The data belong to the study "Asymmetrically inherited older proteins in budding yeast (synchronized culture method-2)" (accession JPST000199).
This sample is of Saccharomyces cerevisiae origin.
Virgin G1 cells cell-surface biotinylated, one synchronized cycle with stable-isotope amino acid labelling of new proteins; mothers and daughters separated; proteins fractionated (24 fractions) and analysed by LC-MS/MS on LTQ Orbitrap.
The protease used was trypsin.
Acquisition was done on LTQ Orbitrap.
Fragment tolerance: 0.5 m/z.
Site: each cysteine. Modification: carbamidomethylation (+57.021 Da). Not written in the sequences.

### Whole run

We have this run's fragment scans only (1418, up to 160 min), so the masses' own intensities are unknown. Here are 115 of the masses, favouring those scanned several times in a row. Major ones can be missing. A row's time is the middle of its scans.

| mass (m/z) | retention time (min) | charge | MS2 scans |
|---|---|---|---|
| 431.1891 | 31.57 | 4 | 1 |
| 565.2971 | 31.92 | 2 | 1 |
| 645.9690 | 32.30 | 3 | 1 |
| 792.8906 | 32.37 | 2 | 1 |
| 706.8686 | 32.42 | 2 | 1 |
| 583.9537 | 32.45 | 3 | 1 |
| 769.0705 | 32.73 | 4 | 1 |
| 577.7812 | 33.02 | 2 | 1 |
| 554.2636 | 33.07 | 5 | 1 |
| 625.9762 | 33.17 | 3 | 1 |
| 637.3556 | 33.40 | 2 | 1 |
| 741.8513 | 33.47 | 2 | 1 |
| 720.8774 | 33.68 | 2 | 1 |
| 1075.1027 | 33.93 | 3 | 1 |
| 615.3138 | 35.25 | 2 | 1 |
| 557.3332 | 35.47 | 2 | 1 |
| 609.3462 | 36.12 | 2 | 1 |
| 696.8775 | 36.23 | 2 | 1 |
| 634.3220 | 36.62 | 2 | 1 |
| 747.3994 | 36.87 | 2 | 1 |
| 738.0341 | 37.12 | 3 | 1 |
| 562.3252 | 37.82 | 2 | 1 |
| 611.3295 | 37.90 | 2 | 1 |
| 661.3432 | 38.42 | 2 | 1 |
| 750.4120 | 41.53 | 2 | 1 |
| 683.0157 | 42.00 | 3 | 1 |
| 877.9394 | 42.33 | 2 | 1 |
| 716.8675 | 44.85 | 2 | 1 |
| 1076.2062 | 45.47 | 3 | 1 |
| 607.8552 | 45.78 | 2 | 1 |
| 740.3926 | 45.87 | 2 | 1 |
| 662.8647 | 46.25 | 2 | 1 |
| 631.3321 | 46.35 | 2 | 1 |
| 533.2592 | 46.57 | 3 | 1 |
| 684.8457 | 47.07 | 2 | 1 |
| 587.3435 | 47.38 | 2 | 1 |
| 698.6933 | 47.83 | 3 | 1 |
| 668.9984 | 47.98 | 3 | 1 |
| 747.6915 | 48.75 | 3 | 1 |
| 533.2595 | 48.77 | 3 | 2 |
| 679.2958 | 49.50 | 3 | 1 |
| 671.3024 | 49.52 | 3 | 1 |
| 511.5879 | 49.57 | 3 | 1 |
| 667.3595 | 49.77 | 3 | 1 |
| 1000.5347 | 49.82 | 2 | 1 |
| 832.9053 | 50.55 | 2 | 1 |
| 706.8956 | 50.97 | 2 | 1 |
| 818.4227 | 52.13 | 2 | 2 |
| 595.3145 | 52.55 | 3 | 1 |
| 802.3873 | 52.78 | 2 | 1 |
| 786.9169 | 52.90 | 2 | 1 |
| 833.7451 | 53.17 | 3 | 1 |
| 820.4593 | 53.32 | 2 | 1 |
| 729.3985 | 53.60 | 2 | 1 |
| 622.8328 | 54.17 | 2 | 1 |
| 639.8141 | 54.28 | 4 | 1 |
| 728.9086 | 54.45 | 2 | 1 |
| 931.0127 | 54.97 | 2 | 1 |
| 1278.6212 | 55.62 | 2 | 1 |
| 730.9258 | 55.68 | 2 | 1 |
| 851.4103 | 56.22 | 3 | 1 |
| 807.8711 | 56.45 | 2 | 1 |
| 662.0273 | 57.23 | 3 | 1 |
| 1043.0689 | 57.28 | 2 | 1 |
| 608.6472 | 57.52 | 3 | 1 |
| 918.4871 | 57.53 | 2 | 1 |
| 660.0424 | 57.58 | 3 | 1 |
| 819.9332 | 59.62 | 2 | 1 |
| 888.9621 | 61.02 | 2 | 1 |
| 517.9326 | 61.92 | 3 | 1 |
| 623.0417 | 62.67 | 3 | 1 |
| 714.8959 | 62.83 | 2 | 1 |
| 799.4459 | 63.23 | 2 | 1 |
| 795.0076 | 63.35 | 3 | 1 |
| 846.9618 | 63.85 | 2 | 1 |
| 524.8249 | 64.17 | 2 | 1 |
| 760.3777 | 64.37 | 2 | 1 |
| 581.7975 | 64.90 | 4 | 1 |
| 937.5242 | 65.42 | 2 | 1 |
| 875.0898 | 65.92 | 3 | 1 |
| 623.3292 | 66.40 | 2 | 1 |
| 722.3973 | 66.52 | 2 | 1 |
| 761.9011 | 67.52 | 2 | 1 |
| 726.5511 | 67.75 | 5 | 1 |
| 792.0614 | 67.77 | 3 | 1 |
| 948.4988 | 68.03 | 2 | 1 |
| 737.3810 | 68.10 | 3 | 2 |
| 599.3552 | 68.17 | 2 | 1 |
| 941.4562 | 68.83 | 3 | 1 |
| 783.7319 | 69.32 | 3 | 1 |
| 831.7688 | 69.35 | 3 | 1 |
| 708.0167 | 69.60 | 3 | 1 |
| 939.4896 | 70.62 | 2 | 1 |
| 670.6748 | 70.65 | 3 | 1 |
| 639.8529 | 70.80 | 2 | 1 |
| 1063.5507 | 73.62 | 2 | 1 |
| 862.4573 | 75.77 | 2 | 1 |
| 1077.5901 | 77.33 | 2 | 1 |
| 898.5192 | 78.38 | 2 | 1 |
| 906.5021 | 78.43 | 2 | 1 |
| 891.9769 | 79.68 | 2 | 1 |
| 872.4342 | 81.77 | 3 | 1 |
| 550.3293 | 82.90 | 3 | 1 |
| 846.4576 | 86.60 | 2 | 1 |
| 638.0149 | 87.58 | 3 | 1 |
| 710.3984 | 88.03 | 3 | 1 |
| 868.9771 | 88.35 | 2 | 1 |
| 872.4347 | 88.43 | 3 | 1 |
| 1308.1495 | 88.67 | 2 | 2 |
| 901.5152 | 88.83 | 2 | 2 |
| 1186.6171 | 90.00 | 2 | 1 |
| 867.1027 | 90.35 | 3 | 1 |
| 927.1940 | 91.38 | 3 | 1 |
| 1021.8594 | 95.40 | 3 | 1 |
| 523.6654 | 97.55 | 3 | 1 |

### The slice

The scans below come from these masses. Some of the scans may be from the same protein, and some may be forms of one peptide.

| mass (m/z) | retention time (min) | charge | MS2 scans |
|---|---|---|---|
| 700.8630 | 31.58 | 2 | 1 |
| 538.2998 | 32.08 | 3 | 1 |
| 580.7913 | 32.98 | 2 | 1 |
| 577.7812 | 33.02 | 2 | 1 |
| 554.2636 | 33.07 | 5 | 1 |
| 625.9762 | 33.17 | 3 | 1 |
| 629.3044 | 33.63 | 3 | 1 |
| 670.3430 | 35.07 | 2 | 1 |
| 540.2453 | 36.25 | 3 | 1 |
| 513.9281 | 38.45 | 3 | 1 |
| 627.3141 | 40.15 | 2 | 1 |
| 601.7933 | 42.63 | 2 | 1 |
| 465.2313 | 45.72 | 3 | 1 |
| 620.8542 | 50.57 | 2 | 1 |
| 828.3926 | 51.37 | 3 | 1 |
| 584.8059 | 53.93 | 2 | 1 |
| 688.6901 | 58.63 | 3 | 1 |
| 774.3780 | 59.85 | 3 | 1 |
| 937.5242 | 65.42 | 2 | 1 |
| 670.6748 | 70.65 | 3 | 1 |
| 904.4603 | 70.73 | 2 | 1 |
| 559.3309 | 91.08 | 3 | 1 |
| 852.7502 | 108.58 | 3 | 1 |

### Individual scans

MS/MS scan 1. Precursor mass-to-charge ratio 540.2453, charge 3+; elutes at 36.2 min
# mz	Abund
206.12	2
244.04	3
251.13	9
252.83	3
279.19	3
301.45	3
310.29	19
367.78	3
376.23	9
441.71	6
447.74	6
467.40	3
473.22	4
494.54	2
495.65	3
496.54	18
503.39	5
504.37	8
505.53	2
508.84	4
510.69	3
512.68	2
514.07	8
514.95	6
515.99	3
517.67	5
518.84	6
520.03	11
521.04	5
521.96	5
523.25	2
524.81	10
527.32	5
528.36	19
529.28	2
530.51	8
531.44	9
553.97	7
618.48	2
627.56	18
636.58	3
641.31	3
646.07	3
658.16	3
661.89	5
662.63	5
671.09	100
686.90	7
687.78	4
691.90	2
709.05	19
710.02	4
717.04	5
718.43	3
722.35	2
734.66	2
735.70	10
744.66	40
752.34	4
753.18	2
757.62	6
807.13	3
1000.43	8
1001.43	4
Peak labels:
376.23 y(3) +SNR
504.37 y(4) +K
310.29 y(5) 2+ +D
367.78 y(6) 2+ +D
496.54 y(8) 2+ +KE
553.97 y(9) 2+ +D
627.56 y(10) 2+ +F
671.09 y(11) 2+ +S
744.66 y(12) 2+ +F
279.19 b(2) +MF
1000.43 b(8)
251.13 a(2)
735.70 y(12)-H2O 2+ or y(12)-NH3 2+
505.53 y(4) isotope
1001.43 b(8) isotope
Matches:
- MFSFDKEDDKSNR [99%]

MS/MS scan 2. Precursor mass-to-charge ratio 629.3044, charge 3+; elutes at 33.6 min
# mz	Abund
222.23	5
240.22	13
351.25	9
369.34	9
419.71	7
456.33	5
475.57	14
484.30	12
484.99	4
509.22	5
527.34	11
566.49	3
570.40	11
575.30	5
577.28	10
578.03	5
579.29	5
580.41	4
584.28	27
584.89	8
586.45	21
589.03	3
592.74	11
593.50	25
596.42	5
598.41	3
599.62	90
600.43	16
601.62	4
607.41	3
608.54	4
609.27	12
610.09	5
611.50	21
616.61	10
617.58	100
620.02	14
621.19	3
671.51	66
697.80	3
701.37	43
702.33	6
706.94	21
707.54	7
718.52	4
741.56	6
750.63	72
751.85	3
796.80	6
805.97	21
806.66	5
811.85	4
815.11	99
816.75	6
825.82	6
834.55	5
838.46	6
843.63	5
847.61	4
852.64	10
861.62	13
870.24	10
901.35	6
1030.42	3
Peak labels:
701.37 y(6)
351.25 y(6) 2+
838.46 y(7) +H
484.30 y(8) 2+ +E
577.28 y(10) 2+ +GE
671.51 y(12) 2+ +ST
706.94 y(13) 2+ +A
750.63 y(14) 2+ +S
815.11 y(15) 2+ +E
593.50 b(11) 2+
805.97 y(15)-H2O 2+
240.22 b(2)-H2O
527.34 b(5)-H2O
901.35 b(9)-H2O
1030.42 b(10)-H2O
584.28 b(11)-H2O 2+
861.62 b(16)-H2O 2+
586.45 y(16) 3+ or y(5)-H2O
702.33 y(6) isotope
Matches:
- EKESASTGEEHPSWIAK [99%]

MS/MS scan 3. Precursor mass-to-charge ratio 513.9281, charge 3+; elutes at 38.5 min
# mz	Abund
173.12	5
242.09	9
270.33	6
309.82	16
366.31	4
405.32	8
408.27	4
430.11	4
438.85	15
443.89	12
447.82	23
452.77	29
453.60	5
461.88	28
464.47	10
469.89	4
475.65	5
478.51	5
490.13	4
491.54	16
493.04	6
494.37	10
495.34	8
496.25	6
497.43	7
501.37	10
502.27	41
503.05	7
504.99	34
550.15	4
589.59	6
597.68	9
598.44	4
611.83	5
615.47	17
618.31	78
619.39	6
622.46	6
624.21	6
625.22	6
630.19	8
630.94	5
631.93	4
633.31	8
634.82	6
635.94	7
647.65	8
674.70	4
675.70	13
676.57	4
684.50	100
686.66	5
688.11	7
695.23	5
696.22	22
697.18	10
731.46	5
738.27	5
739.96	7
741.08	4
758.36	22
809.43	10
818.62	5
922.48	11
Peak labels:
618.31 y(5)
309.82 y(5) 2+
731.46 y(6) +I
635.94 y(11) 2+
684.50 y(12) 2+ +P
173.12 b(2) +AT
270.33 b(3) +P
809.43 b(8)
922.48 b(9) +I
461.88 b(9) 2+
452.77 b(9)-H2O 2+
242.09 a(3)
619.39 y(5) isotope
Matches:
- ATPHISDSIVNEEK [99%]

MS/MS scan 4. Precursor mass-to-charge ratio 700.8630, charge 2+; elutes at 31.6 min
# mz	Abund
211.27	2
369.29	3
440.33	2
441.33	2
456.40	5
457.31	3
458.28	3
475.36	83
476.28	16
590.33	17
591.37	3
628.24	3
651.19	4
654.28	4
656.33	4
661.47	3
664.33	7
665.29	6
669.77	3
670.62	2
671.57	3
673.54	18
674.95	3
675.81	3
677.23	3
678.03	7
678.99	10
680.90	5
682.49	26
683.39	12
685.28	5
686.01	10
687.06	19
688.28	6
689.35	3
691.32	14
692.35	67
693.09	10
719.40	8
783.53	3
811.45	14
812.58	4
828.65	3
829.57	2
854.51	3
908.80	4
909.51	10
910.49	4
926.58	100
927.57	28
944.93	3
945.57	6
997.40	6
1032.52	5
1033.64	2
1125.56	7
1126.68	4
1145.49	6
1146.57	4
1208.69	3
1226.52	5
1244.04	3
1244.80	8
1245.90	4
Peak labels:
475.36 y(4)
590.33 y(5) +D
719.40 y(6) +E
945.57 y(8) +PE
1032.52 y(9) +S
1145.49 y(10) +I
1244.80 y(11) +V
369.29 b(3) +RVI
456.40 b(4) +S
682.49 b(6) +PE
811.45 b(7) +E
926.58 b(8) +D
1125.56 b(10) +AQ
664.33 b(6)-H2O
909.51 b(8)-NH3
1208.69 b(11)-H2O
783.53 a(7)
692.35 prec-H2O 2+
476.28 y(4) isotope
591.37 y(5) isotope
683.39 b(6) isotope
812.58 b(7) isotope
910.49 b(8)-NH3 isotope
927.57 b(8) isotope
1033.64 y(9) isotope
1126.68 b(10) isotope
1146.57 y(10) isotope
1245.90 y(11) isotope
Matches:
- RVISPEEDAQTR [99%]

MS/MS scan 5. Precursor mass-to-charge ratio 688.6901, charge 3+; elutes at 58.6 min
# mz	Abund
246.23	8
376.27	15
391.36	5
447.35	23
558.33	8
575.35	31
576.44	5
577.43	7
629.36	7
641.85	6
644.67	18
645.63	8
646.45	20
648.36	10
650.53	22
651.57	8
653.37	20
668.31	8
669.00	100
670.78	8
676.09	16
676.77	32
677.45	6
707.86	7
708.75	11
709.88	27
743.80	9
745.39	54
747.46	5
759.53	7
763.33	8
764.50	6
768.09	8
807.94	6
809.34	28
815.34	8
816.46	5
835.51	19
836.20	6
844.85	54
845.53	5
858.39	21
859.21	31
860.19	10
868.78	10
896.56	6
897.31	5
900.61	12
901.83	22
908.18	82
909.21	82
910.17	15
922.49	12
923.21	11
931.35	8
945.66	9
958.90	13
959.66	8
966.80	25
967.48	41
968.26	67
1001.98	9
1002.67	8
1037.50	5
Peak labels: nothing assigned
Matches: none found

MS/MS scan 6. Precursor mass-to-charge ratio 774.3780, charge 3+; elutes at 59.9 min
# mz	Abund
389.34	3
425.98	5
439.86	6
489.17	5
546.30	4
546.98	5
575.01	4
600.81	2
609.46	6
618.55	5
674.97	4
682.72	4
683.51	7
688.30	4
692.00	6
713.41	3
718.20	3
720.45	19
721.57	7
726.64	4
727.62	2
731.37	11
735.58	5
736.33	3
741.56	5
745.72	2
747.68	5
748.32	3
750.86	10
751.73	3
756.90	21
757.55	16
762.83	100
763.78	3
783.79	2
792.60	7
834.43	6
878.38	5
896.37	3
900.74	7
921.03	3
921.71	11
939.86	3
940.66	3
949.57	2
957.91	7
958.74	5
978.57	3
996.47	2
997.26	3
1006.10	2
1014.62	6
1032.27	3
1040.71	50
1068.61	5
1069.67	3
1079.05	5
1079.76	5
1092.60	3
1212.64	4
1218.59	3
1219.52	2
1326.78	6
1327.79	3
Peak labels:
720.45 y(6)
834.43 y(7) +N
921.71 y(8) +S
1068.61 y(9) +F
1212.64 y(11) +GS
1326.78 y(12) +N
713.41 y(13) 2+ +V
997.26 y(18) 2+
1040.71 y(19) 2+ +S
731.37 a(7)
721.57 y(6) isotope
1069.67 y(9) isotope
1327.79 y(12) isotope
Matches:
- QISNSNDHVNGSFSNPLDIEK(+6.02) [99%]

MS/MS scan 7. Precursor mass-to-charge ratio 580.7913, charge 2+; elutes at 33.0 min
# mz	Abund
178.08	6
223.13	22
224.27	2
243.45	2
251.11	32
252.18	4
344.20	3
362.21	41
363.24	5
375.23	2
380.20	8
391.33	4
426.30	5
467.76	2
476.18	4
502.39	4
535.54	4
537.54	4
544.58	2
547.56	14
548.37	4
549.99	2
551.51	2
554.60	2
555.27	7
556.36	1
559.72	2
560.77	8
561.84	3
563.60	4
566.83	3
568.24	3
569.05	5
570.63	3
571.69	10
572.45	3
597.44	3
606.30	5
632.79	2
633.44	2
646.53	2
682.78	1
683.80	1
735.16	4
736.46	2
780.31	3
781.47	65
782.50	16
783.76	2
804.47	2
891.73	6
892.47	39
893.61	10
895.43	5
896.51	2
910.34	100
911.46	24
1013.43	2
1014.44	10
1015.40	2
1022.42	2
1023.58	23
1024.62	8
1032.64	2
Peak labels:
426.30 y(3) +CLK(+6.02)
555.27 y(4) +E
781.47 y(6) +PE
391.33 y(6) 2+
910.34 y(7) +E
1023.58 y(8) +I
251.11 b(2) +HI
380.20 b(3) +E
606.30 b(5) +PE
735.16 b(6) +E
895.43 b(7) +C
362.21 b(3)-H2O
223.13 a(2)
571.69 prec-H2O 2+
363.24 b(3)-H2O isotope
556.36 y(4) isotope
782.50 y(6) isotope
896.51 b(7) isotope
911.46 y(7) isotope
1024.62 y(8) isotope
Matches:
- HIEPEECLK(+6.02) [99%]

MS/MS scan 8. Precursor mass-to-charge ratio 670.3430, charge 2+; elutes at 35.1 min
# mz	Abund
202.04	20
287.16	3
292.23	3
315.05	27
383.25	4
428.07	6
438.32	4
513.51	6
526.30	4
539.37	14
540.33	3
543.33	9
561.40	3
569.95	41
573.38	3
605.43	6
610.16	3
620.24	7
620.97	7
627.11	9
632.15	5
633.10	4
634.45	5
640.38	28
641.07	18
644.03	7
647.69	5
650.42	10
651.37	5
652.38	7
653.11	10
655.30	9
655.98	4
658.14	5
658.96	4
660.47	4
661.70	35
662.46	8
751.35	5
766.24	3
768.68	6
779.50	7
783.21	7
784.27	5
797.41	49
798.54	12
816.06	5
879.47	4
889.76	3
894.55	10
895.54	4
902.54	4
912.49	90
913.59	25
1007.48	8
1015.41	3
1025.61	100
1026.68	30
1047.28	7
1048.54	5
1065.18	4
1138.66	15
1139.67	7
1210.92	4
Peak labels:
438.32 y(3) +YKK
539.37 y(4) +T
797.41 y(6) +EE
912.49 y(7) +D
1025.61 y(8) +I
1138.66 y(9) +I
569.95 y(9) 2+
627.11 y(10) 2+ +N
202.04 b(2) +SN
315.05 b(3) +I
543.33 b(5) +ID
902.54 b(8) +EET
650.42 y(5)-H2O
779.50 y(6)-H2O
894.55 y(7)-H2O
1007.48 y(8)-H2O
526.30 b(5)-NH3
655.30 b(6)-NH3
1048.54 b(9)-NH3
287.16 a(3)
661.70 prec-H2O 2+
540.33 y(4) isotope
798.54 y(6) isotope
913.59 y(7) isotope
1026.68 y(8) isotope
1139.67 y(9) isotope
Matches:
- SNIIDEETYKK [99%]

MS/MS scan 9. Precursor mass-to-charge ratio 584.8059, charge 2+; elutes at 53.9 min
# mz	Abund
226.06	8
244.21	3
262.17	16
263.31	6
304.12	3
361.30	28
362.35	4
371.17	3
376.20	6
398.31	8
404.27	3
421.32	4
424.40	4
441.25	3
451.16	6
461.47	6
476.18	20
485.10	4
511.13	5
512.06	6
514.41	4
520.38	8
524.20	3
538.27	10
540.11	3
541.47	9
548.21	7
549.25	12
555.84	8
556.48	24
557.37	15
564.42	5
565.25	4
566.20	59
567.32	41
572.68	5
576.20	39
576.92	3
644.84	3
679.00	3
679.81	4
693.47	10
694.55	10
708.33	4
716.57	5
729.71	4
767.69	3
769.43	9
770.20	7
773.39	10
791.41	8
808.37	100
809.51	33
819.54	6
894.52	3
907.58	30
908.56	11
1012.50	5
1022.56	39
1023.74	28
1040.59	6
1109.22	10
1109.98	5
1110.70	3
Peak labels:
262.17 y(2) +DK
361.30 y(3) +V
476.18 y(4) +D
1012.50 y(8)
304.12 b(2) +RF
451.16 b(3) +F
564.42 b(4) +I
693.47 b(5) +E
808.37 b(6) +D
907.58 b(7) +V
1022.56 b(8) +D
244.21 y(2)-H2O
791.41 b(6)-NH3
576.20 prec-H2O 2+
362.35 y(3) isotope
809.51 b(6) isotope
908.56 b(7) isotope
1023.74 b(8) isotope
Matches:
- RFFIEDVDK [99%]

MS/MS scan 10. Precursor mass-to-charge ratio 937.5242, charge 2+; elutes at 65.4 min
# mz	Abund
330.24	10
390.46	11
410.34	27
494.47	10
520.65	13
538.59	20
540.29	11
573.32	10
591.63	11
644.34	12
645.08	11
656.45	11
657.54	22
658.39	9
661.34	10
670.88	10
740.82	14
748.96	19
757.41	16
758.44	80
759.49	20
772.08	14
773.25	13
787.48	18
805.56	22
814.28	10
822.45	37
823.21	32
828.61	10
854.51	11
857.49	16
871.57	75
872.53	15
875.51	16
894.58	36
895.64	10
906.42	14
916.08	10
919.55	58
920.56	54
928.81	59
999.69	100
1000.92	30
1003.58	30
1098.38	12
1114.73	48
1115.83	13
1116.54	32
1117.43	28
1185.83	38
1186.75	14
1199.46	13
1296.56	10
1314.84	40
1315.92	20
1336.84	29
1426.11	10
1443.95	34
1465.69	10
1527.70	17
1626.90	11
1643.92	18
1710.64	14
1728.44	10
Peak labels:
410.34 y(4)
999.69 y(9)
1114.73 y(10) +D
1185.83 y(11) +A
1314.84 y(12) +E
1443.95 y(13) +E
772.08 y(14) 2+ +V
1643.92 y(15) +T
822.45 y(15) 2+
875.51 b(8)
1336.84 b(12)
857.49 b(8)-H2O
661.34 a(6)
928.81 prec-H2O 2+
1115.83 y(10) isotope
1186.75 y(11) isotope
1315.92 y(12) isotope
Matches:
- MVTVEEADK(+6.02)ITLQSGLK(+6.02) [99%]

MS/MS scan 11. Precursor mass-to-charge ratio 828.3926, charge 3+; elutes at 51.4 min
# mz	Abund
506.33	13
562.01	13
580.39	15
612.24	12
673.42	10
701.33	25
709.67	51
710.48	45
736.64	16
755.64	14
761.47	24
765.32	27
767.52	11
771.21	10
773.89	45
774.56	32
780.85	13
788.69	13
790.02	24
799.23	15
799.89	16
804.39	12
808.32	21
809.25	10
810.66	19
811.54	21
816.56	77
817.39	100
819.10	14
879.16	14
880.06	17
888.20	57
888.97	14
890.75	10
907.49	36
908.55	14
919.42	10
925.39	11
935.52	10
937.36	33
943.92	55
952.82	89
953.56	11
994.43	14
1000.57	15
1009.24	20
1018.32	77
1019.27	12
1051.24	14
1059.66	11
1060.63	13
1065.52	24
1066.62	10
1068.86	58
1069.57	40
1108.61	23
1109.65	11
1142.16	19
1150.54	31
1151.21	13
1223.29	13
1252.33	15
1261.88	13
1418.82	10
Peak labels:
506.33 y(4)
907.49 y(8)
994.43 y(9) +S
1108.61 y(11) +GG
612.24 y(12) 2+ +N
1418.82 y(14) +PV
773.89 y(15) 2+ +K
888.20 y(17) 2+ +VE
952.82 y(18) 2+ +E
1018.32 y(19) 2+ +M
1068.86 y(20) 2+ +T
1150.54 y(21) 2+ +Y
580.39 b(5)
808.32 b(7) +EV
937.36 b(8) +E
1065.52 b(9) +K
817.39 b(16) 2+
925.39 b(18) 2+ +NT
919.42 b(8)-H2O
736.64 b(14)-H2O 2+ or y(6)
809.25 b(7) isotope
908.55 y(8) isotope
1066.62 b(9) isotope
1109.65 y(11) isotope
Matches:
- SPYTMEVEKPVNGGSGNTEMVTR [99%]

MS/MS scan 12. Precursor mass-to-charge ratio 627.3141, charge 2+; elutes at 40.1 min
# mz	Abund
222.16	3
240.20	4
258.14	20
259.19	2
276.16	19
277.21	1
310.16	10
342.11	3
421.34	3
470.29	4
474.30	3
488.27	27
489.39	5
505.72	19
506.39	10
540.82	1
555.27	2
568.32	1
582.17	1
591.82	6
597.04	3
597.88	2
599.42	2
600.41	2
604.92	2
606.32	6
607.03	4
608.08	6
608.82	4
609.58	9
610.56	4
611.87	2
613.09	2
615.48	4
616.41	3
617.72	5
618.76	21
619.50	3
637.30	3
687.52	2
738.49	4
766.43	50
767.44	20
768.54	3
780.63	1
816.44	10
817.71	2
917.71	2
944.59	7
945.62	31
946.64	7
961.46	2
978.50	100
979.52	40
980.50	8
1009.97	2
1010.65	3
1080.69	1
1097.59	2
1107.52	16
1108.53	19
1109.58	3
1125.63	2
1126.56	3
Peak labels:
488.27 y(4)
1097.59 y(9)
474.30 b(4)
637.30 b(5) +Y
766.43 b(6) +E
978.50 b(8) +PD
1107.52 b(9) +E
258.14 y(2)-H2O
470.29 y(4)-H2O
310.16 b(5)-H2O 2+
961.46 b(8)-NH3
738.49 a(6)
276.16 y(2) or a(2)
489.39 y(4) isotope
767.44 b(6) isotope
979.52 b(8) isotope
Matches:
- RFGIYEPDEK [99%]

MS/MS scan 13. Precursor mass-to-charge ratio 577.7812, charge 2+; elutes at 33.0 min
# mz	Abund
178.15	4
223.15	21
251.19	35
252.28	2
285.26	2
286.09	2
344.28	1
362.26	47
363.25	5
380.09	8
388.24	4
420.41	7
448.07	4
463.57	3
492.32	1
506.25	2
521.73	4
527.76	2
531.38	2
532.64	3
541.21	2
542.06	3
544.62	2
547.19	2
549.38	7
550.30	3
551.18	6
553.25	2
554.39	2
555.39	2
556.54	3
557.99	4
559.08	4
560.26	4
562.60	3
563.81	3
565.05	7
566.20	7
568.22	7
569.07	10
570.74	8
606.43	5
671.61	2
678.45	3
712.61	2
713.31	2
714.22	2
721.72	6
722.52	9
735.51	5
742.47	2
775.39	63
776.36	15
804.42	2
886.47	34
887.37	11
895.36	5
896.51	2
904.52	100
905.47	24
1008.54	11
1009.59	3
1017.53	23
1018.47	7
Against scan 7, the neutral mass is about 6.02 Da lighter. The peaks in common include that scan's b(2), b(5), b(6) and b(7). Shifted by that mass, divided by the ion's charge: scan 7's y(3) to 420.41, y(4) to 549.38, y(6) to 775.39, y(6) 2+ to 388.24, y(7) to 904.52.
Peak labels:
420.41 y(3) +CLK
549.38 y(4) +E
678.45 y(5) +E
775.39 y(6) +P
388.24 y(6) 2+
904.52 y(7) +E
1017.53 y(8) +I
251.19 b(2) +HI
606.43 b(5) +EPE
735.51 b(6) +E
895.36 b(7) +C
1008.54 b(8) +L
531.38 y(4)-H2O
886.47 y(7)-H2O
362.26 b(3)-H2O
223.15 a(2)
569.07 prec-H2O 2+
550.30 y(4) isotope
776.36 y(6) isotope
887.37 y(7)-H2O isotope
896.51 b(7) isotope
905.47 y(7) isotope
1009.59 b(8) isotope
1018.47 y(8) isotope
Matches:
- HIEPEECLK [99%]

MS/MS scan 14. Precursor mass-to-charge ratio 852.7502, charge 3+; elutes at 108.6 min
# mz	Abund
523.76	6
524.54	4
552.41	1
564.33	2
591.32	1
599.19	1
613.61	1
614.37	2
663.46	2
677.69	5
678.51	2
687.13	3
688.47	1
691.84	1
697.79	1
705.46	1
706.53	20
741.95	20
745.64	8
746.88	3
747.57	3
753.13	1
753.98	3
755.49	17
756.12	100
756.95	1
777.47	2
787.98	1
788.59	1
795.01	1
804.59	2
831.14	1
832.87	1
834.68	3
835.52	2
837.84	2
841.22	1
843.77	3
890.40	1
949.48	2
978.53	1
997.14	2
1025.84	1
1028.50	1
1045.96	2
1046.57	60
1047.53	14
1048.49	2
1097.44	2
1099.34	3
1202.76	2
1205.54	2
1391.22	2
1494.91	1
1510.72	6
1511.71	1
Peak labels: nothing assigned
Matches: no peptide assigned

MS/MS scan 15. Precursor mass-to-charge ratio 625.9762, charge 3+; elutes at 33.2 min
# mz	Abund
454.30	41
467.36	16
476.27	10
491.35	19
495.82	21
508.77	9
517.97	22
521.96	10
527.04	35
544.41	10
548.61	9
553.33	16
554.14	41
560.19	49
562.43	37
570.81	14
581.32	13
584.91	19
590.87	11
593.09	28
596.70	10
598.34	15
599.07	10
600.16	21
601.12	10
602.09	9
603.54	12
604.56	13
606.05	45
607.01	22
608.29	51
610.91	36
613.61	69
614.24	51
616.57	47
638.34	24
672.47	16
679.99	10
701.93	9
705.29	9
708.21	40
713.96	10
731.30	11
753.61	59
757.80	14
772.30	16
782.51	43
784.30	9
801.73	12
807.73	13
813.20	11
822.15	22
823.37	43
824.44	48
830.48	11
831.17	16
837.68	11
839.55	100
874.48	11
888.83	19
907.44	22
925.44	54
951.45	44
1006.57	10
Peak labels:
491.35 y(5)
638.34 y(6) +F
824.44 y(8) +AD
925.44 y(9) +T
584.91 y(11) 2+ +DK
713.96 y(13) 2+ +EE
782.51 y(14) 2+ +H
839.55 y(15) 2+ +N
560.19 y(15) 3+
888.83 y(16) 2+ +V
708.21 b(6)
823.37 b(7) +D
951.45 b(8) +K
562.43 b(10) 2+ +TA
772.30 b(14) 2+
822.15 b(15) 2+ +V
476.27 b(8) 2+ or y(13) 3+
527.04 b(9) 2+ or y(10) 2+
Matches:
- VVNHEEDKTADFSAVSK [99%]

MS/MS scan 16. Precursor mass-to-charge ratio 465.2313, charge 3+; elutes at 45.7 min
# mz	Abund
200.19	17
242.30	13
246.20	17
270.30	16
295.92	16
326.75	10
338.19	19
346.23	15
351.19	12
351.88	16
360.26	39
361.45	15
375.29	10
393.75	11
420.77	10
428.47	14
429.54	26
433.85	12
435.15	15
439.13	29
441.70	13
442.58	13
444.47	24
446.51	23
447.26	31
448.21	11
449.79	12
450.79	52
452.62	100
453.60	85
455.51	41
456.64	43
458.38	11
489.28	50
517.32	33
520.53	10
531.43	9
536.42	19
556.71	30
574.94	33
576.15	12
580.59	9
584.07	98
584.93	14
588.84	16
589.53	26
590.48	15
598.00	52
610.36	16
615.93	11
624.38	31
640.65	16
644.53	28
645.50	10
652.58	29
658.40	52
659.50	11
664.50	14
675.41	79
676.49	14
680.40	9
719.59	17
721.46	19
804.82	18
Peak labels:
246.20 y(2) +VK
375.29 y(3) +E
489.28 y(4) +N
675.41 y(5) +W
338.19 y(5) 2+
598.00 y(9) 2+
200.19 b(2) +AK
295.92 b(5) 2+ +FDQ
360.26 b(6) 2+ +E
574.94 b(9) 2+ +WNE
624.38 b(10) 2+ +V
676.49 y(5) isotope
Matches:
- AKFDQEWNEVK [99%]

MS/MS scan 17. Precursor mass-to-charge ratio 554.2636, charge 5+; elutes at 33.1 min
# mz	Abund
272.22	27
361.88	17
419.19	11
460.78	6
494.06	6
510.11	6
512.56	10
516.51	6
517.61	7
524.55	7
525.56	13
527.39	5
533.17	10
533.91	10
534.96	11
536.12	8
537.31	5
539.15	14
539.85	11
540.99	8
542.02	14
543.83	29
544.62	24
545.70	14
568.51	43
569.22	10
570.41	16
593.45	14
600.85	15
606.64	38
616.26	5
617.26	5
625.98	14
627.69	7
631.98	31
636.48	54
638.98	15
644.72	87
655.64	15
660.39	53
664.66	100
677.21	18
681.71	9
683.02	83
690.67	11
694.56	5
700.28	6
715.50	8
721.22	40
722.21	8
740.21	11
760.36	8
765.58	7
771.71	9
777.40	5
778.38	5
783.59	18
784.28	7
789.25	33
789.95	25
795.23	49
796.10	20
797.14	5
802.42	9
Peak labels:
272.22 y(2) +PR
570.41 y(5) +NAI
625.98 y(11) 2+
690.67 y(12) 2+ +E
740.21 y(13) 2+ +V
606.64 y(16) 3+ +NSH
683.02 y(18) 3+ +DN
721.22 y(19) 3+ +D
361.88 b(6) 2+
419.19 b(7) 2+ +D
795.23 b(21) 3+
568.51 y(15) 3+ or y(10) 2+
Matches:
- IIHNEDDNNSHVEDSQNHVNAIPR [99%]

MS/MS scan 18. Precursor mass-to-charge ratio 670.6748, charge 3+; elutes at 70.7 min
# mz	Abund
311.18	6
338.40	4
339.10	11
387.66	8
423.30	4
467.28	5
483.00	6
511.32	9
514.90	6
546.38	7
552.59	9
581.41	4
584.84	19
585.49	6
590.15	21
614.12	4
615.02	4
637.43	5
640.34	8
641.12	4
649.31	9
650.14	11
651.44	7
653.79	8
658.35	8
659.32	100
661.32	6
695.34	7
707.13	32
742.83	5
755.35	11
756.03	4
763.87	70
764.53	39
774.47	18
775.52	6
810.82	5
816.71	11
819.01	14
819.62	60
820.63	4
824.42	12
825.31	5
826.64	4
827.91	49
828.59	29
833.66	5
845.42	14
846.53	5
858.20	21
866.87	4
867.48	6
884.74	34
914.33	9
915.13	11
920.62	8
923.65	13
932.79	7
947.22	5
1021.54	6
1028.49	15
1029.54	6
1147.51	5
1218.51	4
Peak labels:
483.00 y(8) 2+
1021.54 y(9) +G
511.32 y(9) 2+
584.84 y(10) 2+ +F
649.31 y(11) 2+ +E
707.13 y(12) 2+ +D
763.87 y(13) 2+ +N
827.91 y(14) 2+ +Q
552.59 y(14) 3+
884.74 y(15) 2+ +I
590.15 y(15) 3+
819.01 y(14)-H2O 2+
339.10 b(3)-NH3
467.28 b(4)-NH3
695.34 b(6)-H2O
824.42 b(7)-H2O
1028.49 b(9)-H2O
755.35 y(13)-NH3 2+ or y(13)-H2O 2+
1029.54 b(9)-H2O isotope
Matches:
- QNIQNDEFGLAHEFTIK(+6.02) [99%]

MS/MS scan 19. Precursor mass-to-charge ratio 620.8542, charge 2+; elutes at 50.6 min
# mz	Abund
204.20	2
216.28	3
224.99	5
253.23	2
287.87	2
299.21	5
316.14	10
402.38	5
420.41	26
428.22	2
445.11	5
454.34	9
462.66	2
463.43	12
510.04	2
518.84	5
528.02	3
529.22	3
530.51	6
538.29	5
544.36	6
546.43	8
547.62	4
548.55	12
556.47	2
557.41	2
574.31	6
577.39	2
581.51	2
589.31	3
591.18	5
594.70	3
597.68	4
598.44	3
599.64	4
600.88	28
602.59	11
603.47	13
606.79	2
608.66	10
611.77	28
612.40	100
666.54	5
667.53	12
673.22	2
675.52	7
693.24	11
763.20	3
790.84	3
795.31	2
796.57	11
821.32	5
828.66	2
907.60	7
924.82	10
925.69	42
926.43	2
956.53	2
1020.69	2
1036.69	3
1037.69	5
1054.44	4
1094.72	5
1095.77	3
Peak labels:
420.41 y(4)
667.53 y(6) +LK(+6.02)
796.57 y(7) +E
925.69 y(8) +E
463.43 y(8) 2+
316.14 b(2) +WE
445.11 b(3) +E
574.31 b(4) +E
821.32 b(6) +LK(+6.02)
907.60 y(8)-H2O
454.34 y(8)-H2O 2+
1036.69 y(9)-H2O
1037.69 y(9)-NH3
611.77 prec-H2O 2+
Matches:
- WEEELK(+6.02)PLGK(+6.02) [99%]

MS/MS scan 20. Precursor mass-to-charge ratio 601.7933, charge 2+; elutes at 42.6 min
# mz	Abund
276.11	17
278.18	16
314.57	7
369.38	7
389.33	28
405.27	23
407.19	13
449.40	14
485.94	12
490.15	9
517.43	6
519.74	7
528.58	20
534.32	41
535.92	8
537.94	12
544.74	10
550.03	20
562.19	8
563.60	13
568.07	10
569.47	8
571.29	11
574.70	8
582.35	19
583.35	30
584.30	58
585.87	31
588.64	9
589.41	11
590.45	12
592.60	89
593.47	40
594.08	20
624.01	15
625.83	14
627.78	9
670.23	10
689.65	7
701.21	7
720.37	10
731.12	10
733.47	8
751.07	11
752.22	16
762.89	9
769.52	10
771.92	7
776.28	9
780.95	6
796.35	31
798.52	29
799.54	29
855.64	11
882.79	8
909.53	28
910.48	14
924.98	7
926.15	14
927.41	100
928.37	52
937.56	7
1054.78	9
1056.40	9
Peak labels:
278.18 y(2) +MK
407.19 y(3) +E
798.52 y(6) +YID
927.41 y(7) +E
276.11 b(2) +FK
405.27 b(3) +E
796.35 b(6) +YID
1056.40 b(8) +EM
592.60 prec-H2O 2+
928.37 y(7) isotope
Matches:
- FKEYIDEMK [99%]

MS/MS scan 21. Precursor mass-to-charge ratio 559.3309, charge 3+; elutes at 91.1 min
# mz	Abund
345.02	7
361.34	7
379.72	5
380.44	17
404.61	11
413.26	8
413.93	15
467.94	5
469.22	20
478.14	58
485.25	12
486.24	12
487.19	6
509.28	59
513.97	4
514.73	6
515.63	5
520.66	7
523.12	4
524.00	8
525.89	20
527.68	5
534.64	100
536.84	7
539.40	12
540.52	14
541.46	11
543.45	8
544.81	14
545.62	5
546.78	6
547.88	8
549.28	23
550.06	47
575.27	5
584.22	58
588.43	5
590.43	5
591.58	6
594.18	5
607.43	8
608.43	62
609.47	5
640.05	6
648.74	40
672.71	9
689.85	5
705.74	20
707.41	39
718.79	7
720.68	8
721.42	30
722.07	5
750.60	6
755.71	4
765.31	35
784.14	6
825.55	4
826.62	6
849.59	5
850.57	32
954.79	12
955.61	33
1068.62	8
Peak labels:
380.44 y(3) +NIK(+6.02)
509.28 y(4) +E
721.42 y(6) +VL
590.43 y(10) 2+
955.61 b(8)
478.14 b(8) 2+
584.22 b(10) 2+ +VL
648.74 b(11) 2+ +E
705.74 b(12) 2+ +N
524.00 y(9)-H2O 2+
469.22 b(8)-H2O 2+ or a(4)
Matches:
- R(+6.02)VK(+6.02)TDDEVVLENIK(+6.02) [90%]
- R(+6.02)VK(+6.02)TDDEVLVENIK(+6.02) [5%]

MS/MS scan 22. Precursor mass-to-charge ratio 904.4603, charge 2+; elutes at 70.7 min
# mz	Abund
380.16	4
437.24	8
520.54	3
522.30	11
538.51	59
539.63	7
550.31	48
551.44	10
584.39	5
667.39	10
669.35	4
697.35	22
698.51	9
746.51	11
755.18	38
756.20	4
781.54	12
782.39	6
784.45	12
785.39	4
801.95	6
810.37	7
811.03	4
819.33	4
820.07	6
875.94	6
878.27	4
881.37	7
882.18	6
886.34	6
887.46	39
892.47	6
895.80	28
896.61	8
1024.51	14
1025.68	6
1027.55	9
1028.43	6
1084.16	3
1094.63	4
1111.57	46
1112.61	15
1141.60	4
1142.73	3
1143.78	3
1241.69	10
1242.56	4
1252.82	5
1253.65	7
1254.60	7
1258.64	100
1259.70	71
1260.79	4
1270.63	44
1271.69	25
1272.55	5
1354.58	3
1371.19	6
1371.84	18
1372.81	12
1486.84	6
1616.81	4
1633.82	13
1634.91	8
Peak labels:
538.51 y(4)
667.39 y(5) +E
781.54 y(6) +N
1024.51 y(8) +NE
1111.57 y(9) +S
1258.64 y(10) +F
1371.84 y(11) +I
755.18 y(12) 2+ +H
875.94 y(14) 2+ +IE
437.24 b(4)
550.31 b(5) +I
697.35 b(6) +F
784.45 b(7) +S
1027.55 b(9) +NE
1141.60 b(10) +N
1270.63 b(11) +E
892.47 y(7)-H2O
1094.63 y(9)-NH3
1241.69 y(10)-NH3
881.37 b(8)-NH3
1253.65 b(11)-NH3
522.30 a(5)
669.35 a(6)
895.80 prec-H2O 2+
539.63 y(4) isotope
551.44 b(5) isotope
698.51 b(6) isotope
782.39 y(6) isotope
785.39 b(7) isotope
1025.68 y(8) isotope
1028.43 b(9) isotope
1112.61 y(9) isotope
1142.73 b(10) isotope
1254.60 b(11)-NH3 isotope
1259.70 y(10) isotope
1271.69 b(11) isotope
1372.81 y(11) isotope
Matches:
- GIEHIFSNENEPLFR(+6.02) [99%]

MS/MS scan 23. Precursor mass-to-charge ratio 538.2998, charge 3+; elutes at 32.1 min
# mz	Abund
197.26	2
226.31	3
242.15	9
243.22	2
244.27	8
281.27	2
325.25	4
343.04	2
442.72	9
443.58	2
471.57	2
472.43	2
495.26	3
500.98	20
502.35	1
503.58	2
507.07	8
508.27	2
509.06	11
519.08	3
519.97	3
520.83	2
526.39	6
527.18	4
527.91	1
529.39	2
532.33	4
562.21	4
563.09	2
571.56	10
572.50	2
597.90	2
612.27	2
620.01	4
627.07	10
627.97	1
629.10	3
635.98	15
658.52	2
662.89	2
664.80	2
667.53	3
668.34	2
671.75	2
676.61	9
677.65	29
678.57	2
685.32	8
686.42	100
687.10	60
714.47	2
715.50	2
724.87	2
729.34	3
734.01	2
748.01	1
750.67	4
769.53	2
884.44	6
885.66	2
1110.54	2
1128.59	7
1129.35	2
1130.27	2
Peak labels:
244.27 y(2) +PK
529.39 y(5) +TAI
884.44 y(8) +PEE
442.72 y(8) 2+
507.07 y(9) 2+ +K
571.56 y(10) 2+ +E
635.98 y(11) 2+ +E
686.42 y(12) 2+ +T
750.67 y(13) 2+ +K
500.98 y(13) 3+
242.15 b(2) +IK
343.04 b(3) +T
729.34 b(6) +EEK
629.10 b(11) 2+
685.32 b(12) 2+ +I
627.07 y(11)-H2O 2+
325.25 b(3)-H2O
676.61 b(12)-H2O 2+
724.87 b(13)-H2O 2+
677.65 y(12)-H2O 2+ or y(12)-NH3 2+
532.33 prec-H2O 3+
Matches:
- IKTEEKPEETAIPK [99%]

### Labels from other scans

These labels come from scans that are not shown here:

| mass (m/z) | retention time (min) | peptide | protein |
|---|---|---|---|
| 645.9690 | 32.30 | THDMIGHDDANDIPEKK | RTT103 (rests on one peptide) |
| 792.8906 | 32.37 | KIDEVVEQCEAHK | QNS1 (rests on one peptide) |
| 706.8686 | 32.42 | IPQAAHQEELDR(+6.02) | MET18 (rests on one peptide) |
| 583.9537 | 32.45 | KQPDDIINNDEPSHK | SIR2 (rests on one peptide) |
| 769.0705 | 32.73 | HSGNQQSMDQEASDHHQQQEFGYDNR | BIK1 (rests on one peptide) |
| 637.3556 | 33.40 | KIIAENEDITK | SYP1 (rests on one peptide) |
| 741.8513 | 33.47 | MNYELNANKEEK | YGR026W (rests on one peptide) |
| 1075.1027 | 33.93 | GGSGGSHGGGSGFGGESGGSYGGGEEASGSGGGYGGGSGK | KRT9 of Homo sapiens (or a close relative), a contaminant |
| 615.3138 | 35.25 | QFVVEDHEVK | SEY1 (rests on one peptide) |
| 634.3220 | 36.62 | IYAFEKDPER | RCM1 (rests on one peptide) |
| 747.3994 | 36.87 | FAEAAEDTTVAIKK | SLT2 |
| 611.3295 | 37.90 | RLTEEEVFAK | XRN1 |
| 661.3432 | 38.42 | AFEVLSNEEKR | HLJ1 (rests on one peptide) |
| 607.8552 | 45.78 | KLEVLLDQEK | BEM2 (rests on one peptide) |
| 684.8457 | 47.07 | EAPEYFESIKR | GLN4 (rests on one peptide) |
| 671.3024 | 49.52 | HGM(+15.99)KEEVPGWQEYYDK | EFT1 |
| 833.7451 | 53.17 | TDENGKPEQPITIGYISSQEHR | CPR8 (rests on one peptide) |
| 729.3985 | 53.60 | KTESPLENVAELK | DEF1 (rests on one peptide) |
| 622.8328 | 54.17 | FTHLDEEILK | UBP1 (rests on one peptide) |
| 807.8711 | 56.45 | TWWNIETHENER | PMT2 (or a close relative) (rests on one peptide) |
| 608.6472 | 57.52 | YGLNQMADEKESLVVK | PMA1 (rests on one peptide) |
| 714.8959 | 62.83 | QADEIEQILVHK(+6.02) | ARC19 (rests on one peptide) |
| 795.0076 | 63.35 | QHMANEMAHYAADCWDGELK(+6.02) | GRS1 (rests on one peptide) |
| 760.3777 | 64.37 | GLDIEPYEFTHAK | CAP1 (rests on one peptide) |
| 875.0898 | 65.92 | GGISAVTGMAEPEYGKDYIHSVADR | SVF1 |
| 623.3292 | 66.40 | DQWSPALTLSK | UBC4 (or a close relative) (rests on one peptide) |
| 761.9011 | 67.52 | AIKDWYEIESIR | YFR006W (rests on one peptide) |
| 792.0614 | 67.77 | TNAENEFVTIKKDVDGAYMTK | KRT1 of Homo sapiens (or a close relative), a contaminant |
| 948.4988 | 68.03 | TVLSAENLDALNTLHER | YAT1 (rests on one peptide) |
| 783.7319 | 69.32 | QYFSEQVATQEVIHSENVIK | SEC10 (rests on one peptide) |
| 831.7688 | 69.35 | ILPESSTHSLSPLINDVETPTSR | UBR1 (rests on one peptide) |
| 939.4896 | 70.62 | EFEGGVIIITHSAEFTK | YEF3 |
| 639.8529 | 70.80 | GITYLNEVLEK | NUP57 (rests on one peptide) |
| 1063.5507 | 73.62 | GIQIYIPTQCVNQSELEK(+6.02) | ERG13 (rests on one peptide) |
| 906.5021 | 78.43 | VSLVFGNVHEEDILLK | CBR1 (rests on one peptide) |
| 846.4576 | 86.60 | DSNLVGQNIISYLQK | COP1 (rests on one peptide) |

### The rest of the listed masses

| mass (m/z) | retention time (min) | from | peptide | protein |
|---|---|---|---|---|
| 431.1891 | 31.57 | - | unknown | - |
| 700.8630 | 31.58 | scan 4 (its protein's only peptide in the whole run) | RVISPEEDAQTR | OM45 (rests on one peptide) |
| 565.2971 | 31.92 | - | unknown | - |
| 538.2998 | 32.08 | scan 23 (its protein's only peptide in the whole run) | IKTEEKPEETAIPK | MDM38 (rests on one peptide) |
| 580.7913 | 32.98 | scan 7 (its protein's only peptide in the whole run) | HIEPEECLK(+6.02) | AAH1 (rests on one peptide) |
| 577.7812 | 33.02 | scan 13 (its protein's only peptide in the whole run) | HIEPEECLK | AAH1 (rests on one peptide) |
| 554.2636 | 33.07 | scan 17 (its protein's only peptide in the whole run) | IIHNEDDNNSHVEDSQNHVNAIPR | YLR352W (rests on one peptide) |
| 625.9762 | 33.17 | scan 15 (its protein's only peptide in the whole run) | VVNHEEDKTADFSAVSK | BNI1 (rests on one peptide) |
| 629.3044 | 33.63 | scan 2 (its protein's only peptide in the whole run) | EKESASTGEEHPSWIAK | BUD22 (rests on one peptide) |
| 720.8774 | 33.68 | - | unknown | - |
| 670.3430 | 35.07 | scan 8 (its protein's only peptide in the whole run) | SNIIDEETYKK | MOT2 (rests on one peptide) |
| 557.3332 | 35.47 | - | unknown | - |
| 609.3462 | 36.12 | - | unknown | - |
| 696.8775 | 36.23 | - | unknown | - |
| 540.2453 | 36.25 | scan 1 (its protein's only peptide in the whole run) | MFSFDKEDDKSNR | VPS13 (rests on one peptide) |
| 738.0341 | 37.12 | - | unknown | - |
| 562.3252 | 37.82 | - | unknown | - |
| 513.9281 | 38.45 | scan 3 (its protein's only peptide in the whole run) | ATPHISDSIVNEEK | RKM3 (rests on one peptide) |
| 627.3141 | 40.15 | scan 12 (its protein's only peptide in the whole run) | RFGIYEPDEK | GSF2 (rests on one peptide) |
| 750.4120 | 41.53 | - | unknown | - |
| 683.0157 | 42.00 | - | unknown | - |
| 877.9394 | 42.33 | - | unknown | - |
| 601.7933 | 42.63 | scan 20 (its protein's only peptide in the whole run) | FKEYIDEMK | SAP190 (rests on one peptide) |
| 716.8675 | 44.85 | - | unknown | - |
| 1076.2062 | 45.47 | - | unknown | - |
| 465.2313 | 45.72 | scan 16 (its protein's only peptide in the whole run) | AKFDQEWNEVK | TCB1 (rests on one peptide) |
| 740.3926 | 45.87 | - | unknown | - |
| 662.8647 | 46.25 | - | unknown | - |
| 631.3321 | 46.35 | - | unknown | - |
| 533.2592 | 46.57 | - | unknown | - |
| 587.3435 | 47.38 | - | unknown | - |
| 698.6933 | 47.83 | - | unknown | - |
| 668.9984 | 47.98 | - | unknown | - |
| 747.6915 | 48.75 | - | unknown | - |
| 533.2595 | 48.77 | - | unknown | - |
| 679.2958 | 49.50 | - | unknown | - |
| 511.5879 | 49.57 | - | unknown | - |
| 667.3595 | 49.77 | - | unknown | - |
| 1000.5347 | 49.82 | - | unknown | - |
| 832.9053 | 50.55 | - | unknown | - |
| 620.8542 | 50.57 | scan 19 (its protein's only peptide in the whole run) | WEEELK(+6.02)PLGK(+6.02) | YME2 (rests on one peptide) |
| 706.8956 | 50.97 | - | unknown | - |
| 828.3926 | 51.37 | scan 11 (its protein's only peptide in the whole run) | SPYTMEVEKPVNGGSGNTEMVTR | YML079W (rests on one peptide) |
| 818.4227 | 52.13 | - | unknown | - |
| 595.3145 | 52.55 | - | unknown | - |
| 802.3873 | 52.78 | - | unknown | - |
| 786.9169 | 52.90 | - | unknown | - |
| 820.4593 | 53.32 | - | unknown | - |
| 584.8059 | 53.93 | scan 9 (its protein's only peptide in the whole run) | RFFIEDVDK | NTH1 (rests on one peptide) |
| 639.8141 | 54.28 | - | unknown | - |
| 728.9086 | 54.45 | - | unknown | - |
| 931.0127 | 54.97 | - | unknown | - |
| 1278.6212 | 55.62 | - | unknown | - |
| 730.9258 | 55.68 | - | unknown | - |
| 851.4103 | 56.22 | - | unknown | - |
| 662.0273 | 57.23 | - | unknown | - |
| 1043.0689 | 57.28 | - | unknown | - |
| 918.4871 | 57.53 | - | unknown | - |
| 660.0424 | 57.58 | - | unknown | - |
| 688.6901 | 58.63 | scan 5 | unknown | - |
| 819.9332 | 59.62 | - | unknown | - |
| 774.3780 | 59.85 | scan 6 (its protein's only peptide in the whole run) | QISNSNDHVNGSFSNPLDIEK(+6.02) | ADE2 (rests on one peptide) |
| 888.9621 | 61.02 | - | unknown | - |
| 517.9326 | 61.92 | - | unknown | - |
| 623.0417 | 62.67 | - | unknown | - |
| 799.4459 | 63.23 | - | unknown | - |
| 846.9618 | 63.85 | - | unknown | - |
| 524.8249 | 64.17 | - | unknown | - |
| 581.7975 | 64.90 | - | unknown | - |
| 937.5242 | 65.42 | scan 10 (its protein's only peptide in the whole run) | MVTVEEADK(+6.02)ITLQSGLK(+6.02) | GPI16 (rests on one peptide) |
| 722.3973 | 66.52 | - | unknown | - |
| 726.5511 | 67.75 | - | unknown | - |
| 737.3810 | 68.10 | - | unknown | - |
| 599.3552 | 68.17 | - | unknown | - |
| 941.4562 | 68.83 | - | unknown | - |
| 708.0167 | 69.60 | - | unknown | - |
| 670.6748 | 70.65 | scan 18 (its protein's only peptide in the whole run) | QNIQNDEFGLAHEFTIK(+6.02) | ELP2 (rests on one peptide) |
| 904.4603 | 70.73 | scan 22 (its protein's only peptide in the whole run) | GIEHIFSNENEPLFR(+6.02) | TOM1 (rests on one peptide) |
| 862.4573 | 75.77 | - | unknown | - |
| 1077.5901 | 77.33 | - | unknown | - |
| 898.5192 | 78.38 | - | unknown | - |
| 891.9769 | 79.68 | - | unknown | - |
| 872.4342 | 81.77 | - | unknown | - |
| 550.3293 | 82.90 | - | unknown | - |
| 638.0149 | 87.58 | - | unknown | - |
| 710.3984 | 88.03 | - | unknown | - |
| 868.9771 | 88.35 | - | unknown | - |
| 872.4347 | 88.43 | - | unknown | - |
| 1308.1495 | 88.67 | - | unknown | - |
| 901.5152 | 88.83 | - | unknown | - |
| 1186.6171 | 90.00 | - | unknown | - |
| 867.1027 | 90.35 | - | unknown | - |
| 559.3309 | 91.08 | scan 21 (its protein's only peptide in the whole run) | R(+6.02)VK(+6.02)TDDEVVLENIK(+6.02) | PIF1 (rests on one peptide) |
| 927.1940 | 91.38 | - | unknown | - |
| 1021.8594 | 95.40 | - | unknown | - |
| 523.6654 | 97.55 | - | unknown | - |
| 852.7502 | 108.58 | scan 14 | unknown | - |